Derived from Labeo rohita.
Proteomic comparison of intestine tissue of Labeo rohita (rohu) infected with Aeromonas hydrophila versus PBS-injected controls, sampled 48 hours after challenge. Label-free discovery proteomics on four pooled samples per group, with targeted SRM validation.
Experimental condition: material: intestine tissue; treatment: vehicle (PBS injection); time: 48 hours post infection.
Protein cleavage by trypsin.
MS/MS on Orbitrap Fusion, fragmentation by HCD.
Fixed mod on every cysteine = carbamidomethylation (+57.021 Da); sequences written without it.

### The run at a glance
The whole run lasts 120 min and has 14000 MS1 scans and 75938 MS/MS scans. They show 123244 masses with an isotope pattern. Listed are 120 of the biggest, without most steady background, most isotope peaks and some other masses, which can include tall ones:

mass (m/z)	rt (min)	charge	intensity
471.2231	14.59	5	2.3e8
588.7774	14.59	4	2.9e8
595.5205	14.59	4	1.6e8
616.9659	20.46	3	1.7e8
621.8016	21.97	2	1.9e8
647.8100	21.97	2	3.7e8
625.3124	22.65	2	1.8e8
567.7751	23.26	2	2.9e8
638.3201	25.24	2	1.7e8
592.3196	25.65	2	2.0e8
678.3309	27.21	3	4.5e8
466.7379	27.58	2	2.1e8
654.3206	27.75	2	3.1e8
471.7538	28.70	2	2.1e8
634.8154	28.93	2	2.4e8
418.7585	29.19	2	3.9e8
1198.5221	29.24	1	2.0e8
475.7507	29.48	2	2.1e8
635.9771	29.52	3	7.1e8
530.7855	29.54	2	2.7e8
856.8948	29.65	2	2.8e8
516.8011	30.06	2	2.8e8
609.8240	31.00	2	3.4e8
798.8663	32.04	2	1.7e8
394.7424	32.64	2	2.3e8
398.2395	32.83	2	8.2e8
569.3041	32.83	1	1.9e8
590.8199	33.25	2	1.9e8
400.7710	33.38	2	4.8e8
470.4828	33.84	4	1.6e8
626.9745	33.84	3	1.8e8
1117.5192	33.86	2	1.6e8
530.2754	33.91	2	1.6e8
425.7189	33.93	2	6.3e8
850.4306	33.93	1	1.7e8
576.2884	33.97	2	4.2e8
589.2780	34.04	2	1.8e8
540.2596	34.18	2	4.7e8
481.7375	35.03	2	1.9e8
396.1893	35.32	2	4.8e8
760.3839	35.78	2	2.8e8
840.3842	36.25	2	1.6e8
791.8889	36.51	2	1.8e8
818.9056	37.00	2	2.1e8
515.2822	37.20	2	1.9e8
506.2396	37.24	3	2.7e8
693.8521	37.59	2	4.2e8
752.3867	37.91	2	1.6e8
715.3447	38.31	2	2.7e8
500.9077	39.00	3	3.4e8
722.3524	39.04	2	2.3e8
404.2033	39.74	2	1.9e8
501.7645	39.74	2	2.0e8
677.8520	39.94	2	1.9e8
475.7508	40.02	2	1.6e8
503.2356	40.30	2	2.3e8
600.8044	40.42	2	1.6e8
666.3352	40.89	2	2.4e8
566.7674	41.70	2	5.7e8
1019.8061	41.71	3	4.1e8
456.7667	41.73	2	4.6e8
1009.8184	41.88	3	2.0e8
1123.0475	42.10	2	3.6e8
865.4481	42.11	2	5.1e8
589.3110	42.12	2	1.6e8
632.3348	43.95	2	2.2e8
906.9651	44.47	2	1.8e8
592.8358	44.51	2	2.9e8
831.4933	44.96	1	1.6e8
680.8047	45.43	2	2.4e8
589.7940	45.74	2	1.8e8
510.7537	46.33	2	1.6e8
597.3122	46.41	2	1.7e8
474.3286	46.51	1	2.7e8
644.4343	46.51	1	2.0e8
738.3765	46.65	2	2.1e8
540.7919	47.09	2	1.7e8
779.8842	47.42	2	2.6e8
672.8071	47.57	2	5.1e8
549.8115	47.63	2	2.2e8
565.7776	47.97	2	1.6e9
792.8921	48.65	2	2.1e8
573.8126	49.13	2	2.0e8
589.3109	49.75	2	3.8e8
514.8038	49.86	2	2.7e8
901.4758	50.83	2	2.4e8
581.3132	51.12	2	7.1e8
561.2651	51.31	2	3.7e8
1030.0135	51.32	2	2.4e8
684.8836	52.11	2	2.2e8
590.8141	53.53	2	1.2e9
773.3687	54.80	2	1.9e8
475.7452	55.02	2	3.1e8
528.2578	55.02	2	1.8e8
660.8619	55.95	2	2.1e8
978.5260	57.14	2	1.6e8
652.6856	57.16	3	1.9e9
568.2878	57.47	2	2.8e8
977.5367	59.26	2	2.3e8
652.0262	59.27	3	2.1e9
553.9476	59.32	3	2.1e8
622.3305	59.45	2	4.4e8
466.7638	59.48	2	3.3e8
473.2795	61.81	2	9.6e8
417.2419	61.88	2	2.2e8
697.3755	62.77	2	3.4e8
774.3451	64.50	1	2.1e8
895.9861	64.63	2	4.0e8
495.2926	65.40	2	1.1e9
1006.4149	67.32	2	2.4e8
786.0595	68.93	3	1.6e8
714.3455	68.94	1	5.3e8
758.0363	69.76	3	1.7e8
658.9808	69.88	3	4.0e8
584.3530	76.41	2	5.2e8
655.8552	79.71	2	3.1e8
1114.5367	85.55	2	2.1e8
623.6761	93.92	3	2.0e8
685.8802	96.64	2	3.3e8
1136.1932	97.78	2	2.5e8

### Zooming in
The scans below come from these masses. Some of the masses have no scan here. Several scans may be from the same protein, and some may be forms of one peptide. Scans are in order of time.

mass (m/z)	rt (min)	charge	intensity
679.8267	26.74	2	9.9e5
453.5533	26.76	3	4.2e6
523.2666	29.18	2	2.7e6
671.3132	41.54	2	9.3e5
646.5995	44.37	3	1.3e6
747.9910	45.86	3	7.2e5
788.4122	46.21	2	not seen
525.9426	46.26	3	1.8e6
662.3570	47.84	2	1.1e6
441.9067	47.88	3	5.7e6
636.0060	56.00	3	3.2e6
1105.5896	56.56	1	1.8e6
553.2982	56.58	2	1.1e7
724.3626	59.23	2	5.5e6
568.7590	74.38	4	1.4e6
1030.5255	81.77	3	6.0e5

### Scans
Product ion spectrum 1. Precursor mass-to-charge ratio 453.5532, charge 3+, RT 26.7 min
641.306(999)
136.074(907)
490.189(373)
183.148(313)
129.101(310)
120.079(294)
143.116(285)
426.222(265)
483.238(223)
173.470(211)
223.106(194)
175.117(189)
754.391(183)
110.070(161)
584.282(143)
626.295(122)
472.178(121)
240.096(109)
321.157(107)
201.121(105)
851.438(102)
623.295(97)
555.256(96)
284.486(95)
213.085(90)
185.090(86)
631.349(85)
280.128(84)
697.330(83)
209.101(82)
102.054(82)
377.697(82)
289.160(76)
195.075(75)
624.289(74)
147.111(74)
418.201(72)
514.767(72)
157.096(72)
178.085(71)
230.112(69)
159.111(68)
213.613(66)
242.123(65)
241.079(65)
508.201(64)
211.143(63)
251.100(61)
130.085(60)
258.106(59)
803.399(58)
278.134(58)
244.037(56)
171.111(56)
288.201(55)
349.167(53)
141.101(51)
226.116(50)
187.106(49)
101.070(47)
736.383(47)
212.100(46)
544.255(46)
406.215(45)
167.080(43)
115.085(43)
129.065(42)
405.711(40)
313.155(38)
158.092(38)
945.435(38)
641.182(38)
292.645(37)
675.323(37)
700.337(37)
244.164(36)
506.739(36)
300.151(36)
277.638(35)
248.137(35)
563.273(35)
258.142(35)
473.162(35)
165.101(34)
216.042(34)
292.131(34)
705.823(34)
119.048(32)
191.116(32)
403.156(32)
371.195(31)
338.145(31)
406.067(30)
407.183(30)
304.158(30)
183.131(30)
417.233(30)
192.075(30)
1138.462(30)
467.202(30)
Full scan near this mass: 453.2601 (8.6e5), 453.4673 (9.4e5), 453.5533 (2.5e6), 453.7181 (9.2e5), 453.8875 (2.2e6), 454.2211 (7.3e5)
Candidate: QEYSPIGTGHNR, 99%
From: PDZ and LIM domain protein 3 (ROHU_021424, A0A498MUC4)
Matched peaks: {"101.070": "a1", "102.054": "Imm-E", "110.070": "Imm-H", "136.074": "Imm-Y", "143.116": "internal-IG-CO", "157.096": "internal-SP-CO", "158.092": "y1-NH3", "167.080": "internal-SP-H2O", "171.111": "internal-IG", "175.117": "y1", "183.148": "internal-PI-CO", "185.090": "internal-SP", "211.143": "internal-PI", "213.613": "y3++", "223.106": "internal-YS-CO", "230.112": "a2", "240.096": "b2-H2O", "241.079": "b2-NH3", "242.123": "y4++", "251.100": "internal-YS", "258.106": "b2", "289.160": "y2", "292.645": "y5++", "321.157": "y6++", "377.697": "y7++", "403.156": "b3-H2O", "426.222": "y3", "483.238": "y4", "490.189": "b4-H2O", "508.201": "b4", "584.282": "y5", "623.295": "y6-H2O", "641.306": "y6", "736.383": "y7-H2O", "754.391": "y7", "851.438": "y8"}

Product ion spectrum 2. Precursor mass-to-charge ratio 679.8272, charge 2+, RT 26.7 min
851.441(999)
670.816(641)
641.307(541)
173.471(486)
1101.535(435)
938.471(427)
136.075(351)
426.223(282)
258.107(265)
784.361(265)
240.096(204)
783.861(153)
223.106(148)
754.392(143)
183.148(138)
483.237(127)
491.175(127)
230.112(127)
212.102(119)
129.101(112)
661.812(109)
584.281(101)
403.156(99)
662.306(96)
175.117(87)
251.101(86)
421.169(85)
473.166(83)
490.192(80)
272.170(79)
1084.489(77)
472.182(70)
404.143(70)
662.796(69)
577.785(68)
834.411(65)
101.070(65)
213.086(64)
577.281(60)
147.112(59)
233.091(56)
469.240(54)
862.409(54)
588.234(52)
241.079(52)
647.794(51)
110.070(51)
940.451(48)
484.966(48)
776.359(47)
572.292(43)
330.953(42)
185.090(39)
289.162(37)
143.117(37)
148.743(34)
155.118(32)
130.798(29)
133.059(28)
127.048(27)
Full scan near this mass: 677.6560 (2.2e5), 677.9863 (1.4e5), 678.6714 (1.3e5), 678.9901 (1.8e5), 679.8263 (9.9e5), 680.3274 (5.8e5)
Same neutral mass as scan 1, at another charge and at about the same time. The peaks in common include scan 1's y1, y2, y3, y4, y5, y6, y7 and y8.
Candidate: QEYSPIGTGHNR, 99%
From: PDZ and LIM domain protein 3 (ROHU_021424, A0A498MUC4)
Matched peaks: {"101.070": "a1", "110.070": "Imm-H", "136.075": "Imm-Y", "175.117": "y1", "185.090": "internal-SP", "223.106": "internal-YS-CO", "230.112": "a2", "233.091": "internal-YS-H2O", "240.096": "b2-H2O", "241.079": "b2-NH3", "251.101": "internal-YS", "258.107": "b2", "289.162": "y2", "403.156": "b3-H2O", "404.143": "b3-NH3", "421.169": "b3", "426.223": "y3", "483.237": "y4", "490.192": "b4-H2O", "491.175": "b4-NH3", "584.281": "y5", "588.234": "b5-NH3", "641.307": "y6", "670.816": "precursor-H2O++", "754.392": "y7", "834.411": "y8-NH3", "851.441": "y8", "938.471": "y9", "1101.535": "y10"}

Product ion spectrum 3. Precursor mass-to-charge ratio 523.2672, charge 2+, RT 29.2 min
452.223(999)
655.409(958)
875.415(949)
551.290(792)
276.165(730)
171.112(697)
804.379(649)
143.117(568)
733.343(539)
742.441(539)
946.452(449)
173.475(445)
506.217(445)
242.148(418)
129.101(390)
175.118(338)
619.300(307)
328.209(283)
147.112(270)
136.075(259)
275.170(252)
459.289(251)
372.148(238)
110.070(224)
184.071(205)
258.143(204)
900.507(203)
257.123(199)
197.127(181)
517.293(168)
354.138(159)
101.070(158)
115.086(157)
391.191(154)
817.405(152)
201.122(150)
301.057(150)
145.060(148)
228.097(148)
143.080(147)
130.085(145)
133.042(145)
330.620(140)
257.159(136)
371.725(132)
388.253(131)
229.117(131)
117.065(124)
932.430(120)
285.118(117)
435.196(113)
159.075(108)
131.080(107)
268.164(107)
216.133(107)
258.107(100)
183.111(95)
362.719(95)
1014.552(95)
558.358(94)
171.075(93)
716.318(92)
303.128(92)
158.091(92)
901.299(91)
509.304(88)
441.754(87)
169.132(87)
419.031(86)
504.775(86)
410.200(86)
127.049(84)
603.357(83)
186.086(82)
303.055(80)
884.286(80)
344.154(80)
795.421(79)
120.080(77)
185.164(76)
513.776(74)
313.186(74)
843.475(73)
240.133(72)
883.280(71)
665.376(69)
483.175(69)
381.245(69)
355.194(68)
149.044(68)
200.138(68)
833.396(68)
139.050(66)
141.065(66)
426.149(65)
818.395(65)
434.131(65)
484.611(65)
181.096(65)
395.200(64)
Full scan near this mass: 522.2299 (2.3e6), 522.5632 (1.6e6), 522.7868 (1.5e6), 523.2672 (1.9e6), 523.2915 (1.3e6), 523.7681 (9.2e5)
Candidate: VAAANIDDTR, 99%
From: PDZ and LIM domain protein 3 (ROHU_021424, A0A498MUC4)
Matched peaks: {"143.117": "a2", "158.091": "y1-NH3", "171.112": "b2", "175.118": "y1", "242.148": "b3", "257.123": "internal-AAN", "276.165": "y2", "313.186": "b4", "391.191": "y3", "410.200": "b5-NH3", "506.217": "y4", "619.300": "y5", "716.318": "y6-NH3", "733.343": "y6", "804.379": "y7", "875.415": "y8", "946.452": "y9"}

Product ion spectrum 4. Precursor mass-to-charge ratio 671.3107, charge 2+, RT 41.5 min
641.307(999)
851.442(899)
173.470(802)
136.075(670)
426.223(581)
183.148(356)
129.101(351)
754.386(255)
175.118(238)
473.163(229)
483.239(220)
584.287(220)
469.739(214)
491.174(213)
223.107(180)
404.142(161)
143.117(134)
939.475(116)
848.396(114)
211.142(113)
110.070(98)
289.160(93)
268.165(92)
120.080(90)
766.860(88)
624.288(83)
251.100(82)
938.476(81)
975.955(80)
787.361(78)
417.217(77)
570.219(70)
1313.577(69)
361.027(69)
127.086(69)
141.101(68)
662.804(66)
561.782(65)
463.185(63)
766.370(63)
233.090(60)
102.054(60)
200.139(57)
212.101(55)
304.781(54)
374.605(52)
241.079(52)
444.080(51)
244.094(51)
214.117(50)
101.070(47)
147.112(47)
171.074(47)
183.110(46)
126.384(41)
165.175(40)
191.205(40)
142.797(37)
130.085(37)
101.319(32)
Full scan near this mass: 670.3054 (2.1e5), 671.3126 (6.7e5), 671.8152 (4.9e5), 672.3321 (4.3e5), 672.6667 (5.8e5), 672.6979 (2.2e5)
Relative to scan 1, the neutral mass is about 17.03 Da lighter. Shared peaks include that scan's y1, y2, y3, y4, y5, y6, y7 and y8. Shifted by that mass: scan 1's b2 to 241.079, b4 to 491.174.
Candidate: (pyro)-QEYSPIGTGHNR, 99%
From: PDZ and LIM domain protein 3 (ROHU_021424, A0A498MUC4)
Matched peaks: {"101.070": "Imm-Q", "102.054": "Imm-E", "110.070": "Imm-H", "136.075": "Imm-Y", "175.118": "y1", "183.148": "internal-PI-CO", "211.142": "internal-PI", "223.107": "internal-YS-CO", "233.090": "internal-YS-H2O", "241.079": "b2", "251.100": "internal-YS", "268.165": "internal-PIG", "289.160": "y2", "404.142": "b3", "417.217": "y8-H2O++", "426.223": "y3", "469.739": "y9++", "473.163": "b4-H2O", "483.239": "y4", "491.174": "b4", "570.219": "b5-H2O", "584.287": "y5", "624.288": "y6-NH3", "641.307": "y6", "754.386": "y7", "851.442": "y8", "938.476": "y9"}

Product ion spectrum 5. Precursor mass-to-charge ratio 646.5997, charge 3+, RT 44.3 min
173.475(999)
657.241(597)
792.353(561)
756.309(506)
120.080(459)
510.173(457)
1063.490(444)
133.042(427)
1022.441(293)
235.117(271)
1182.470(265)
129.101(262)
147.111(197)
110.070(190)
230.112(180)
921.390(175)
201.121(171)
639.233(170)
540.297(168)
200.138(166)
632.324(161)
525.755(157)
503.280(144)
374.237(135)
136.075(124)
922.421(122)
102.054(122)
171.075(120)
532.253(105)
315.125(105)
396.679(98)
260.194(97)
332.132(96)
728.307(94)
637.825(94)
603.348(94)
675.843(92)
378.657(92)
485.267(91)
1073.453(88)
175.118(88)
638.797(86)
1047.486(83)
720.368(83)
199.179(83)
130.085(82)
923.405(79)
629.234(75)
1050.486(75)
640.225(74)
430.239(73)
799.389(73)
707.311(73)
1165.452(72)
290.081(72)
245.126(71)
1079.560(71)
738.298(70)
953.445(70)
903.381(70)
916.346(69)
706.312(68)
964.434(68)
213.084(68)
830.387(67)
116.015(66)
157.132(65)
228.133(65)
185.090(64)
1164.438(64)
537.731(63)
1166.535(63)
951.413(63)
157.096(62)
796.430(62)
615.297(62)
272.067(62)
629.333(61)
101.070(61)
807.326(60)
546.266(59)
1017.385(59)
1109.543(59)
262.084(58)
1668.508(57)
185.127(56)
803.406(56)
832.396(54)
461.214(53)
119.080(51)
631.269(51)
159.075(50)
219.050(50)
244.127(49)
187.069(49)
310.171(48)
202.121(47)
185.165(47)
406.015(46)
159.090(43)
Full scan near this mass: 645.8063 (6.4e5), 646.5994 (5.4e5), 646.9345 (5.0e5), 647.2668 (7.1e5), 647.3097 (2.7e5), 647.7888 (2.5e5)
Candidate: HPDCFVCTECEENLK, 99%
From: PDZ and LIM domain protein 3 (ROHU_021424, A0A498MUC4)
Matched peaks: {"102.054": "Imm-E", "110.070": "Imm-H", "120.080": "Imm-F", "129.101": "y1-H2O", "130.085": "y1-NH3", "133.042": "Imm-C(cam)", "147.111": "y1", "185.090": "internal-PD-CO", "200.138": "internal-NL-CO", "213.084": "internal-PD", "228.133": "internal-NL", "235.117": "b2", "260.194": "y2", "262.084": "internal-CT", "272.067": "internal-EC-H2O", "290.081": "internal-EC", "332.132": "b3-H2O", "374.237": "y3", "378.657": "b6++", "396.679": "y6++", "485.267": "y4-H2O", "503.280": "y4", "510.173": "b4", "615.297": "y5-NH3", "632.324": "y5", "639.233": "b5-H2O", "657.241": "b5", "738.298": "b6-H2O", "756.309": "b6", "792.353": "y6", "903.381": "y7-H2O", "916.346": "b7", "921.390": "y7", "1017.385": "b8", "1022.441": "y8", "1165.452": "y9-NH3", "1182.470": "y9"}

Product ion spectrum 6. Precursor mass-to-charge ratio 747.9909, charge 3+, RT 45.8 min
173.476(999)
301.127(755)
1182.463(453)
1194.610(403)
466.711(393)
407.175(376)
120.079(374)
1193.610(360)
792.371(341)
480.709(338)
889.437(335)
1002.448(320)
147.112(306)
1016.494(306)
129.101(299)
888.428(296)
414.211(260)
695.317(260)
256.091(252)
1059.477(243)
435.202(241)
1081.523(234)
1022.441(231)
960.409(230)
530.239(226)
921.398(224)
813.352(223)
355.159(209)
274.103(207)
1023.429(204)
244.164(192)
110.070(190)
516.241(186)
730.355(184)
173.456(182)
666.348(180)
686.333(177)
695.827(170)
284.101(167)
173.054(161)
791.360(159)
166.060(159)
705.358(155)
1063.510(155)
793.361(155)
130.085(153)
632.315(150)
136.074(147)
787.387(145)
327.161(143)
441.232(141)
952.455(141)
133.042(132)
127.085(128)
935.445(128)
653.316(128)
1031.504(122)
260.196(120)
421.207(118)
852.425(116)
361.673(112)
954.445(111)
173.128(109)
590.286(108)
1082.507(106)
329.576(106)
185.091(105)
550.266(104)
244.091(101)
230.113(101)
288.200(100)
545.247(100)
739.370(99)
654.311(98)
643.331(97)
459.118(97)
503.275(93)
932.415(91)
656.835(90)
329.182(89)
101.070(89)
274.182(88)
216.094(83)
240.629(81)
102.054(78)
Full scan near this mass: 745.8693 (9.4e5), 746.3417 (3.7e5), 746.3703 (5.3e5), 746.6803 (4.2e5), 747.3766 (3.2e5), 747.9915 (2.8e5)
Candidate: FRHPDCFVCTECEENLK picked at isotope +1, 99%
From: PDZ and LIM domain protein 3 (ROHU_021424, A0A498MUC4)
Matched peaks: {"102.054": "Imm-E", "110.070": "Imm-H", "120.079": "Imm-F", "129.101": "y1-H2O", "130.085": "y1-NH3", "133.042": "Imm-C(cam)", "147.112": "y1", "260.196": "y2", "327.161": "b5++", "407.175": "b6++", "441.232": "b3", "480.709": "b7++", "503.275": "y4", "530.239": "b8++", "632.315": "y5", "653.316": "b5", "792.371": "y6", "813.352": "b6", "921.398": "y7", "932.415": "a7", "960.409": "b7", "1022.441": "y8", "1059.477": "b8", "1182.463": "y9"}

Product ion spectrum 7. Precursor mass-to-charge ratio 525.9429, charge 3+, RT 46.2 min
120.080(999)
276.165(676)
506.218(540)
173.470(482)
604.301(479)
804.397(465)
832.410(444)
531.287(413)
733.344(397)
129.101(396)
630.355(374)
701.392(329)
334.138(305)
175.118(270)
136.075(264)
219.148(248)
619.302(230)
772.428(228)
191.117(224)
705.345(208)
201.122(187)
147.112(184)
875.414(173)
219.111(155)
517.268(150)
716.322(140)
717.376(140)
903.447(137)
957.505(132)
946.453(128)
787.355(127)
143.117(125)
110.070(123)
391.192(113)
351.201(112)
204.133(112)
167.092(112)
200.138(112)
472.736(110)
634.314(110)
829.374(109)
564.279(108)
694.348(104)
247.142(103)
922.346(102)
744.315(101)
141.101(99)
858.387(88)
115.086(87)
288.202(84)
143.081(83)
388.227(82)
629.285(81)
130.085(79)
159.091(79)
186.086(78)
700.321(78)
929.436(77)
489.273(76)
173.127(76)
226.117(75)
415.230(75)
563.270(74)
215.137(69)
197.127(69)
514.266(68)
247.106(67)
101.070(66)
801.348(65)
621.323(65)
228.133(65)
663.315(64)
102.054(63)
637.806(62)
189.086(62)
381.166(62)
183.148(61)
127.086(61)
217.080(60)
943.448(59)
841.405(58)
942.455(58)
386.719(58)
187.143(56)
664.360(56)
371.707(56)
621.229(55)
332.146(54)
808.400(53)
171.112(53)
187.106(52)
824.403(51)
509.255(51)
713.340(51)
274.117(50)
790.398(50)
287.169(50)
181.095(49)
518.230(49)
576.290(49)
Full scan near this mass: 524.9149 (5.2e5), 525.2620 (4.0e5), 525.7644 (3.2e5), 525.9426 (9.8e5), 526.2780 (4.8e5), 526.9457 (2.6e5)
Relative to scan 3, this peptide measures about 530.29 Da heavier. Recurring here: that scan's y1, y2, y3, y4, y5, y6, y8 and y9. Moved by the same mass: that scan's b2 to 701.392 (b7 here), b3 to 772.428 (b8 here).
Candidate: KASPFVAAANIDDTR, 99%
From: PDZ and LIM domain protein 3 (ROHU_021424, A0A498MUC4)
Matched peaks: {"115.086": "internal-AA-CO", "120.080": "Imm-F", "143.081": "internal-AA", "143.117": "internal-VA-CO", "171.112": "internal-VA", "175.118": "y1", "186.086": "internal-AN", "189.086": "internal-DT-CO", "200.138": "b2", "217.080": "internal-DT", "219.148": "internal-FV-CO", "228.133": "internal-NI", "247.142": "internal-FV", "276.165": "y2", "287.169": "b3", "351.201": "b7++", "386.719": "b8++", "391.192": "y3", "415.230": "internal-PFVA", "506.218": "y4", "514.266": "b5-NH3", "531.287": "b5", "619.302": "y5", "630.355": "b6", "701.392": "b7", "716.322": "y6-NH3", "733.344": "y6", "772.428": "b8", "787.355": "y7-NH3", "858.387": "y8-NH3", "875.414": "y8", "929.436": "y9-NH3", "946.453": "y9", "957.505": "b10"}
Probable co-eluting peptide: FADLSEAAAR/2 at m/z 525.76, with b2 219.111, b3 334.138, y4 388.227, y5 517.268, y6 604.301, y8 832.410, y9 903.447

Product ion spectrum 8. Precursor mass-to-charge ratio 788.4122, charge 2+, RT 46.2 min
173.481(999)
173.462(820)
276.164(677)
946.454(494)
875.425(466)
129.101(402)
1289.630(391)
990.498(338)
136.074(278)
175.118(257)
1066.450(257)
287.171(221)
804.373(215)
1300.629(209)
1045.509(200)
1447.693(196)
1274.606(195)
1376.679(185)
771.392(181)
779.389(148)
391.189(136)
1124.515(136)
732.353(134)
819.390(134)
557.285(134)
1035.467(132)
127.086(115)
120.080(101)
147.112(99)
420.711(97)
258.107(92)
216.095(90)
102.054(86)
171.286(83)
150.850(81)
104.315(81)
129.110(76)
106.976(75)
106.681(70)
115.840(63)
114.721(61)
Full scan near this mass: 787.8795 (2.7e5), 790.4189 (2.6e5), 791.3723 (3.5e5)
The same neutral mass as scan 7, at another charge and at about the same time. The peaks in common include scan 7's b3, y1, y2, y3, y8 and y9.
Candidate: KASPFVAAANIDDTR, 99%
From: PDZ and LIM domain protein 3 (ROHU_021424, A0A498MUC4)
Matched peaks: {"120.080": "Imm-F", "175.118": "y1", "276.164": "y2", "287.171": "b3", "391.189": "y3", "779.389": "precursor-H2O++", "804.373": "y7", "875.425": "y8", "946.454": "y9", "1045.509": "y10", "1289.630": "y12", "1300.629": "b13", "1376.679": "y13", "1447.693": "y14"}

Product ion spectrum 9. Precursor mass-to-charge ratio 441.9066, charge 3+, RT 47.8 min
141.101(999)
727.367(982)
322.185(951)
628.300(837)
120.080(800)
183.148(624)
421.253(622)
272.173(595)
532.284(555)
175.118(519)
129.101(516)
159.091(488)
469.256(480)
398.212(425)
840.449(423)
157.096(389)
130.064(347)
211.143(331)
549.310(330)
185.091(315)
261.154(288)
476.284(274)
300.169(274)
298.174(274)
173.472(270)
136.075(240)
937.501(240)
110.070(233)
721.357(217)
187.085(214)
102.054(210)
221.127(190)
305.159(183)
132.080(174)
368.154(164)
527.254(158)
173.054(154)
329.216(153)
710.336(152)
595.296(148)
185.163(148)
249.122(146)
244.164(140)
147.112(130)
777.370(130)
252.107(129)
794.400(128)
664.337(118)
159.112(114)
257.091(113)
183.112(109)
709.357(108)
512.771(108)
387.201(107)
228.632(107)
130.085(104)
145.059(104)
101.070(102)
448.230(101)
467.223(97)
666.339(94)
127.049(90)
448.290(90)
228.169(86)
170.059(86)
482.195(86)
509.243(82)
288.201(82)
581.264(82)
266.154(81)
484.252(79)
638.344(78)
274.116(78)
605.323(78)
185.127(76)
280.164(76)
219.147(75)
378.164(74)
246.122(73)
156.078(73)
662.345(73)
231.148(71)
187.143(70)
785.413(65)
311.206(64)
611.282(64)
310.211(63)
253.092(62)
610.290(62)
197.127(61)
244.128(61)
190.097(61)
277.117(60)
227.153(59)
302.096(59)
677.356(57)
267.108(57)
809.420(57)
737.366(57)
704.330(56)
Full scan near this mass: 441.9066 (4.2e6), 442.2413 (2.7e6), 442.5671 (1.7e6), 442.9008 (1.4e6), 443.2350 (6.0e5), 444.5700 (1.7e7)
Candidate: LWSPIVTEHNK, 99%
From: PDZ and LIM domain protein 3 (ROHU_021424, A0A498MUC4)
Matched peaks: {"102.054": "Imm-E", "110.070": "Imm-H", "129.101": "y1-H2O", "130.085": "y1-NH3", "147.112": "y1", "159.091": "Imm-W", "244.128": "y2-NH3", "261.154": "y2", "272.173": "a2", "280.164": "internal-SPI-H2O", "298.174": "internal-SPI", "300.169": "b2", "310.211": "internal-PIV", "368.154": "internal-TEH", "387.201": "b3", "398.212": "y3", "467.223": "internal-VTEH", "469.256": "y8++", "482.195": "internal-TEHN", "484.252": "b4", "509.243": "y4-H2O", "512.771": "y9++", "527.254": "y4", "532.284": "b9++", "610.290": "y5-H2O", "628.300": "y5", "677.356": "internal-PIVTEH", "709.357": "y6-H2O", "710.336": "y6-NH3", "727.367": "y6", "840.449": "y7", "937.501": "y8"}

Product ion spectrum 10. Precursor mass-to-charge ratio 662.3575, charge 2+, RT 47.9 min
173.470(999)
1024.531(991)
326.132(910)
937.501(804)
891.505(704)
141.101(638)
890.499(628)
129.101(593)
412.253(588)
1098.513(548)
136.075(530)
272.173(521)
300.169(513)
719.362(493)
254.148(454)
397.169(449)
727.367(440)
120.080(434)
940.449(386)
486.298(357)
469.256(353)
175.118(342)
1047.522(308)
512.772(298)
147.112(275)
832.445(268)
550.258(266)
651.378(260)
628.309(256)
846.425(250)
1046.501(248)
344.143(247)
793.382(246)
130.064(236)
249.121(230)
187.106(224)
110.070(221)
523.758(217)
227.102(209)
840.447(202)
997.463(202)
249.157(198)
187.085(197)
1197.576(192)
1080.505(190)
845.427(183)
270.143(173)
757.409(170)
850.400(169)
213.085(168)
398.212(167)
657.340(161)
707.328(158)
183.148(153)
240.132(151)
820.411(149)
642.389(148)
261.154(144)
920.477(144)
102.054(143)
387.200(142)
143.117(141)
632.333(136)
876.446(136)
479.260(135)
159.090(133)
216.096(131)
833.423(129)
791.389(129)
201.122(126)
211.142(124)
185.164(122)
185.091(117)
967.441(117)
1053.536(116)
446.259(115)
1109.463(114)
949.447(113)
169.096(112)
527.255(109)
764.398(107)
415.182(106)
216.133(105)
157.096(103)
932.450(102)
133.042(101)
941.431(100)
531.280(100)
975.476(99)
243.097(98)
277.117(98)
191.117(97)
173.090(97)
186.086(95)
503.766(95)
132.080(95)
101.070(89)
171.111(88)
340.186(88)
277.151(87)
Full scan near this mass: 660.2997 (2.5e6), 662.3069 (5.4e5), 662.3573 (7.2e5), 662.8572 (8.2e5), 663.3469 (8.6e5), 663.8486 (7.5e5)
Same neutral mass as scan 9, at another charge and at about the same time. The peaks in common include that scan's y2, y3, y4, y6, y7, y8, y8++ and y9++.
Candidate: LWSPIVTEHNK, 99%
From: PDZ and LIM domain protein 3 (ROHU_021424, A0A498MUC4)
Matched peaks: {"102.054": "Imm-E", "110.070": "Imm-H", "129.101": "y1-H2O", "147.112": "y1", "159.090": "Imm-W", "261.154": "y2", "272.173": "a2", "300.169": "b2", "387.200": "b3", "398.212": "y3", "469.256": "y8++", "503.766": "y9-H2O++", "512.772": "y9++", "527.255": "y4", "727.367": "y6", "840.447": "y7", "920.477": "y8-NH3", "937.501": "y8", "1024.531": "y9"}

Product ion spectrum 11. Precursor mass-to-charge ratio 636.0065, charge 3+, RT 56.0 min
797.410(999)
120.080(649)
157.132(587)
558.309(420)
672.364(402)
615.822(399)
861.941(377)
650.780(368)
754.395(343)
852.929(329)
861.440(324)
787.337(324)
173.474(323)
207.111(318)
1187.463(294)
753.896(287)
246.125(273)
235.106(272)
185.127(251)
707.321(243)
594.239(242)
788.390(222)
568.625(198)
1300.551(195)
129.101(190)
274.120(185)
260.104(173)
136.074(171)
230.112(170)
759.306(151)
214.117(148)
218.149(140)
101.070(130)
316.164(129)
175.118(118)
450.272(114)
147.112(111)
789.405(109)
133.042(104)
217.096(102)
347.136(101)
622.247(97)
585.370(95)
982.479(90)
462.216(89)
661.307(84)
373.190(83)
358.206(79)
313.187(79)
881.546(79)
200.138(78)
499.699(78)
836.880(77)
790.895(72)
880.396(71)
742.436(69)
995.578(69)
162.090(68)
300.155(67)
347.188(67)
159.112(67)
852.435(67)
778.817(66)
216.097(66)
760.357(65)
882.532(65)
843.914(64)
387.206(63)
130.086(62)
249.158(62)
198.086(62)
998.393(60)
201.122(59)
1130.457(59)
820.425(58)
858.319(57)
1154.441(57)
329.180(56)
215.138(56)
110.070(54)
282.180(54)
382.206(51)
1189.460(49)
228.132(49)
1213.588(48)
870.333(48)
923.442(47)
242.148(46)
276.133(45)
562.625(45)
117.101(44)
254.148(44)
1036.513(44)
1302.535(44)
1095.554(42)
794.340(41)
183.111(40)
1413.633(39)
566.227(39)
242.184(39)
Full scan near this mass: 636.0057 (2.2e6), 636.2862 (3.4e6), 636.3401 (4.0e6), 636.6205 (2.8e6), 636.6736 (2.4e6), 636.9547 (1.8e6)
Candidate: ALQSYIDSEGTRPLVTR, 99%
From: PDZ and LIM domain protein 3 (ROHU_021424, A0A498MUC4)
Matched peaks: {"101.070": "Imm-Q", "136.074": "Imm-Y", "157.132": "a2", "175.118": "y1", "185.127": "b2", "313.187": "b3", "329.180": "internal-LQS", "358.206": "y3-NH3", "382.206": "b4-H2O", "450.272": "y8++", "558.309": "y10++", "585.370": "y5", "615.822": "y11++", "672.364": "y12++", "753.896": "y13++", "754.395": "y13++ isotope", "797.410": "y14++", "852.435": "y15-H2O++", "852.929": "y15-NH3++", "861.440": "y15++", "861.941": "y15++ isotope"}
Probable co-eluting peptide: FSVCILGDQQHCDEAK/3 at m/z 636.29, with y1 147.112, y2 218.149, b2 235.106, y3 347.188, y4 462.216, y5 622.247, y6 759.306, y10 1187.463, y11 1300.551, y12 1413.633

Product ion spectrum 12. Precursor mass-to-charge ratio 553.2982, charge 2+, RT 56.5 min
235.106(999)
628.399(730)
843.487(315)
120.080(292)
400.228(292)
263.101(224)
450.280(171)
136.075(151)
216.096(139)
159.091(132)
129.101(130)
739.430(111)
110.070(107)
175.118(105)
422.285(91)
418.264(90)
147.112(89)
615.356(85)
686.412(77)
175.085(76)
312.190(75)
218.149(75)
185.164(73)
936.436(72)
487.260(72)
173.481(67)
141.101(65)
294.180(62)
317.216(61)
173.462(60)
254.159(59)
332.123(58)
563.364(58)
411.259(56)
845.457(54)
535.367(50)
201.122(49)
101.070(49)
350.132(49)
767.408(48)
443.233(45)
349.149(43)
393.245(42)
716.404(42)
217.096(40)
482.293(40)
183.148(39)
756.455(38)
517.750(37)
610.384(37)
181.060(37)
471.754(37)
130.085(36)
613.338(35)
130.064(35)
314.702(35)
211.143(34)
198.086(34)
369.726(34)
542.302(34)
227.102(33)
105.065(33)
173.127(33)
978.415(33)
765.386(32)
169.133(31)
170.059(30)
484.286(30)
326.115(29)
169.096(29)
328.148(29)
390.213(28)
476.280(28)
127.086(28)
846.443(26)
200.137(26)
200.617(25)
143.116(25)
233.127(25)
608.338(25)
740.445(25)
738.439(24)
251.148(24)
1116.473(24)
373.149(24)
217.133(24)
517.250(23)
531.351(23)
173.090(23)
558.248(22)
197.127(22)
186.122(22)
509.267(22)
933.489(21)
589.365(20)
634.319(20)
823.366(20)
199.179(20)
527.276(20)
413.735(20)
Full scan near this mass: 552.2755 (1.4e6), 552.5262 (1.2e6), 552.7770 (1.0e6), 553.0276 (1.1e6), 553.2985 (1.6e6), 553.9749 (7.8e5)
Candidate: DFSQPLTVAK, 99%
From: PDZ and LIM domain protein 3 (ROHU_021424, A0A498MUC4)
Matched peaks: {"101.070": "Imm-Q", "120.080": "Imm-F", "129.101": "y1-H2O", "130.085": "y1-NH3", "147.112": "y1", "183.148": "internal-PL-CO", "198.086": "internal-SQ-H2O", "200.137": "y2-H2O", "201.122": "y2-NH3", "211.143": "internal-PL", "216.096": "internal-SQ", "218.149": "y2", "235.106": "a2", "263.101": "b2", "294.180": "internal-PLT-H2O", "312.190": "internal-PLT", "314.702": "y6++", "317.216": "y3", "332.123": "b3-H2O", "350.132": "b3", "369.726": "y7-H2O++", "411.259": "internal-PLTV", "413.735": "y8-NH3++", "418.264": "y4", "482.293": "internal-PLTVA", "531.351": "y5", "610.384": "y6-H2O", "628.399": "y6", "738.439": "y7-H2O", "739.430": "y7-NH3", "756.455": "y7", "843.487": "y8"}
Probable co-eluting peptide: RPPVIWDNIHANDYDPQR/4 at m/z 552.28, with y1 175.118, b2 254.159, y3 400.228, b4 450.280, b5 563.364, y8 978.415

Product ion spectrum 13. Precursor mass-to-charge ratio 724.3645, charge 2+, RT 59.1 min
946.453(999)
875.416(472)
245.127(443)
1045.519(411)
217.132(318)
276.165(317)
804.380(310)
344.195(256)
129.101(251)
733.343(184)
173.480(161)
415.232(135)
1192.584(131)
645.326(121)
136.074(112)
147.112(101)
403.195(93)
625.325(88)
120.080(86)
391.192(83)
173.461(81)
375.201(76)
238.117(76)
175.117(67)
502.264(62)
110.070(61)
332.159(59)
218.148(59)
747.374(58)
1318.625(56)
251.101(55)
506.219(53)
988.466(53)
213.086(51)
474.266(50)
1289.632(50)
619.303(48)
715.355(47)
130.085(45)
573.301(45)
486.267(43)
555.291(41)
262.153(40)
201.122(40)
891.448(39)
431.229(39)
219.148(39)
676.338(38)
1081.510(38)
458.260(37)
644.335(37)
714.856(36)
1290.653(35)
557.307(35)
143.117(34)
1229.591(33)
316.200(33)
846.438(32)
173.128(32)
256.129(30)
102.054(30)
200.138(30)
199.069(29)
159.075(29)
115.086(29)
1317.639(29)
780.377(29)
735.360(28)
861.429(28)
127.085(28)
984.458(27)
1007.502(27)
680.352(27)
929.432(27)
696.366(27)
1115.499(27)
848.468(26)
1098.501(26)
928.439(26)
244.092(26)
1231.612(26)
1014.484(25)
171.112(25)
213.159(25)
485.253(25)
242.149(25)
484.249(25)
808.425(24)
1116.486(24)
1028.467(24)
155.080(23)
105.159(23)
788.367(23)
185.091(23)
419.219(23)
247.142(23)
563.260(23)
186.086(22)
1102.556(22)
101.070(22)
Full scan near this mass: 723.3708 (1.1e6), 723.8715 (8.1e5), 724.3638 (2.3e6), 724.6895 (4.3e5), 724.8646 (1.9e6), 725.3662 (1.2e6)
Against scan 7, the neutral mass is about 128.09 Da lighter. The peaks in common include that scan's y1, y2, y3, y4, y5, y6, y8 and y9. Moved by the same mass: that scan's b3 to 159.075 (b2 here), b5 to 403.195 (b4 here), b6 to 502.264 (b5 here), b7 to 573.301 (b6 here), b8 to 644.335 (b7 here).
Candidate: ASPFVAAANIDDTR, 99%
From: PDZ and LIM domain protein 3 (ROHU_021424, A0A498MUC4)
Matched peaks: {"120.080": "Imm-F", "143.117": "internal-VA-CO", "159.075": "b2", "171.112": "internal-VA", "175.117": "y1", "185.091": "internal-SP", "186.086": "internal-AN", "217.132": "internal-PF-CO", "219.148": "internal-FV-CO", "238.117": "b3-H2O", "242.149": "internal-VAA", "245.127": "internal-PF", "247.142": "internal-FV", "256.129": "b3", "276.165": "y2", "332.159": "internal-SPF", "344.195": "internal-PFV", "375.201": "a4", "391.192": "y3", "403.195": "b4", "415.232": "internal-PFVA", "431.229": "internal-SPFV", "474.266": "a5", "484.249": "b5-H2O", "486.267": "internal-PFVAA", "502.264": "b5", "506.219": "y4", "555.291": "b6-H2O", "557.307": "internal-PFVAAA", "573.301": "b6", "619.303": "y5", "644.335": "b7", "645.326": "y12++", "715.355": "precursor-H2O++", "733.343": "y6", "804.380": "y7", "875.416": "y8", "928.439": "y9-H2O", "929.432": "y9-NH3", "946.453": "y9", "1045.519": "y10", "1192.584": "y11", "1289.632": "y12"}
Probable co-eluting peptide: KSEIEYYAMLAK/2 at m/z 723.37, with y1 147.112, y2 218.148, b4 458.260, y6 696.366, b8 984.458, b9 1115.499, y11 1317.639

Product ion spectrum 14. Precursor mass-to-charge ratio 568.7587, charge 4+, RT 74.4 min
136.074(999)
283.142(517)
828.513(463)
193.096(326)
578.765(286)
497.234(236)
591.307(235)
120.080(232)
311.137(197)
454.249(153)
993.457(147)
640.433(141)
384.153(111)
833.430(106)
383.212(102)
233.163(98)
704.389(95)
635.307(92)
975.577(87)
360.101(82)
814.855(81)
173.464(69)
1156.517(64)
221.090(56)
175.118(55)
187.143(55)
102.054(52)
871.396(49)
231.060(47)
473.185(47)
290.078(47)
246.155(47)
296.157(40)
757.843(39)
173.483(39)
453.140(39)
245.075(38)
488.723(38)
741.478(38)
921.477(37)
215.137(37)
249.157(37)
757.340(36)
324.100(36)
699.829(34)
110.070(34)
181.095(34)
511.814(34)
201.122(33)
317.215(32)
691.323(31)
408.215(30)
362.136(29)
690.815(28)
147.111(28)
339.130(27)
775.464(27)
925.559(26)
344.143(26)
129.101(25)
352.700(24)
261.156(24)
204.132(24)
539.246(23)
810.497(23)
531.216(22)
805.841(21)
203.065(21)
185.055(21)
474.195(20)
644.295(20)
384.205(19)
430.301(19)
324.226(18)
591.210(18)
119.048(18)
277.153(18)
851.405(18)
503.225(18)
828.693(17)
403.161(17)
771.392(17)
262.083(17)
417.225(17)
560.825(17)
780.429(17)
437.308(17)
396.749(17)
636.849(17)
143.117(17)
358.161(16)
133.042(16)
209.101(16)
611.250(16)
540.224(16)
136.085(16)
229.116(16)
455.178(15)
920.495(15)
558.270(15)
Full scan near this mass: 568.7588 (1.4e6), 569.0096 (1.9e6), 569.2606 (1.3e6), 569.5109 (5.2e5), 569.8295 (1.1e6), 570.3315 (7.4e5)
Candidate: GYYFIDDELYCEIHAHAR, 99%
From: PDZ and LIM domain protein 3 (ROHU_021424, A0A498MUC4)
Matched peaks: {"102.054": "Imm-E", "110.070": "Imm-H", "120.080": "Imm-F", "133.042": "Imm-C(cam)", "136.074": "Imm-Y", "175.118": "y1", "193.096": "a2", "201.122": "internal-ID-CO", "203.065": "internal-DD-CO", "209.101": "internal-HA", "221.090": "b2", "229.116": "internal-ID", "231.060": "internal-DD", "233.163": "internal-FI-CO", "245.075": "internal-DE", "246.155": "y2", "249.157": "internal-LY-CO", "261.156": "internal-FI", "262.083": "internal-CE-CO", "277.153": "internal-LY", "283.142": "internal-YF-CO", "290.078": "internal-CE", "296.157": "y5++", "311.137": "internal-YF", "324.100": "internal-YC", "344.143": "internal-IDD", "352.700": "y6++", "358.161": "internal-DEL", "360.101": "internal-DDE", "383.212": "y3", "384.153": "b3", "403.161": "internal-CEI", "408.215": "y7-H2O++", "453.140": "internal-YCE", "454.249": "y4", "473.185": "internal-IDDE", "474.195": "internal-YYF", "488.723": "y8-NH3++", "497.234": "y8++", "503.225": "a4", "531.216": "b4", "539.246": "internal-YFID", "578.765": "y9++", "591.307": "y5", "635.307": "y10++", "690.815": "y11-H2O++", "691.323": "y11-H2O++ isotope", "699.829": "y11++", "704.389": "y6", "757.340": "y12++", "757.843": "y12++ isotope", "805.841": "y13-H2O++", "814.855": "y13++", "833.430": "y7", "871.396": "y14++", "993.457": "y8", "1156.517": "y9"}

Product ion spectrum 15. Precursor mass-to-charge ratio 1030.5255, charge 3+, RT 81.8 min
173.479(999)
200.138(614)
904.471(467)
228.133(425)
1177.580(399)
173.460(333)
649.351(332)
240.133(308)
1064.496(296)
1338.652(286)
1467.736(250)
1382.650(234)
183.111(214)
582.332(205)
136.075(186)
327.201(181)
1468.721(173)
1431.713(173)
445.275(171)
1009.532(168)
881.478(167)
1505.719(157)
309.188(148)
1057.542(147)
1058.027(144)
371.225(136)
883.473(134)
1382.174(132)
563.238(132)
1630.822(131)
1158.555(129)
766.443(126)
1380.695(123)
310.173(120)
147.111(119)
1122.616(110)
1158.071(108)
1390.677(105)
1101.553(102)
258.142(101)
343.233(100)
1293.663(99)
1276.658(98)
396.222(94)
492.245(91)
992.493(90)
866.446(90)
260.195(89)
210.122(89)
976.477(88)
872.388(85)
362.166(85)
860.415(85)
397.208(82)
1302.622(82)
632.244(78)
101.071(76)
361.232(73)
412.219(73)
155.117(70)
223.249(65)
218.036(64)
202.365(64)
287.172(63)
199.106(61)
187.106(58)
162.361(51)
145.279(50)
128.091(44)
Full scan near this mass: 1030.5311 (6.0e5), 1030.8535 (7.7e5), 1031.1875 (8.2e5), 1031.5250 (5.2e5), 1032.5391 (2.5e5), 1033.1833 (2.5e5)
Candidate: QVVSPTYNSPICLYSSGNIQDALHGQLK, 90%
From: PDZ and LIM domain protein 3 (ROHU_021424, A0A498MUC4)
Matched peaks: {"101.071": "a1", "136.075": "Imm-Y", "147.111": "y1", "187.106": "internal-VS", "199.106": "internal-PT", "200.138": "a2", "210.122": "b2-H2O", "228.133": "b2", "260.195": "y2", "309.188": "b3-H2O", "310.173": "b3-NH3", "327.201": "b3", "362.166": "internal-PTY", "371.225": "y3-NH3", "396.222": "b4-H2O", "397.208": "b4-NH3", "412.219": "internal-NSPI", "445.275": "y4", "582.332": "y5", "766.443": "y7", "881.478": "y8", "976.477": "b9", "992.493": "y9-NH3", "1009.532": "y9", "1057.542": "y19++", "1122.616": "y10", "1158.071": "y21++", "1276.658": "y12-NH3", "1293.663": "y12", "1338.652": "y24++", "1380.695": "y13", "1382.174": "y25++", "1431.713": "y26++", "1467.736": "y14", "1630.822": "y15"}
Probable co-eluting peptide: GTVLLADNVICPGTPEYLK/2 at m/z 1030.54, with b3 258.142, y5 649.351, y8 904.471, y9 1064.496, y10 1177.580, y13 1505.719

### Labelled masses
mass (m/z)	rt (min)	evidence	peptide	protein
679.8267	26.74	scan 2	QEYSPIGTGHNR	PDZ and LIM domain protein 3 (A0A498MUC4)
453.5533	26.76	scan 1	QEYSPIGTGHNR	PDZ and LIM domain protein 3 (A0A498MUC4)
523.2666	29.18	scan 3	VAAANIDDTR	PDZ and LIM domain protein 3 (A0A498MUC4)
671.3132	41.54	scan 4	(pyro)-QEYSPIGTGHNR	PDZ and LIM domain protein 3 (A0A498MUC4)
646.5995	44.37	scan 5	HPDCFVCTECEENLK	PDZ and LIM domain protein 3 (A0A498MUC4)
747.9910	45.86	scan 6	FRHPDCFVCTECEENLK picked at isotope +1	PDZ and LIM domain protein 3 (A0A498MUC4)
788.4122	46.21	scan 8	KASPFVAAANIDDTR	PDZ and LIM domain protein 3 (A0A498MUC4)
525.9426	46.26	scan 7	KASPFVAAANIDDTR	PDZ and LIM domain protein 3 (A0A498MUC4)
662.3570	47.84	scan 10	LWSPIVTEHNK	PDZ and LIM domain protein 3 (A0A498MUC4)
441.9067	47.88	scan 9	LWSPIVTEHNK	PDZ and LIM domain protein 3 (A0A498MUC4)
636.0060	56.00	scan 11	ALQSYIDSEGTRPLVTR	PDZ and LIM domain protein 3 (A0A498MUC4)
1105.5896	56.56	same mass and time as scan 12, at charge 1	DFSQPLTVAK	PDZ and LIM domain protein 3 (A0A498MUC4)
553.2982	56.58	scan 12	DFSQPLTVAK	PDZ and LIM domain protein 3 (A0A498MUC4)
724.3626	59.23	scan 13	ASPFVAAANIDDTR	PDZ and LIM domain protein 3 (A0A498MUC4)
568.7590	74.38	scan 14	GYYFIDDELYCEIHAHAR	PDZ and LIM domain protein 3 (A0A498MUC4)
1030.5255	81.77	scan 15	QVVSPTYNSPICLYSSGNIQDALHGQLK	PDZ and LIM domain protein 3 (A0A498MUC4)

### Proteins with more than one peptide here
- Scans 1, 2, 3, 4, 5, 6, 7, 8, 9, 10, 11, 12, 13, 14 and 15: 11 peptides of PDZ and LIM domain protein 3 (ROHU_021424, A0A498MUC4). These scans cover residues 1118-1127, 1183-1193, 1206-1260, 1305-1321, 1361-1377 and 1380-1397 of its 1406 residues.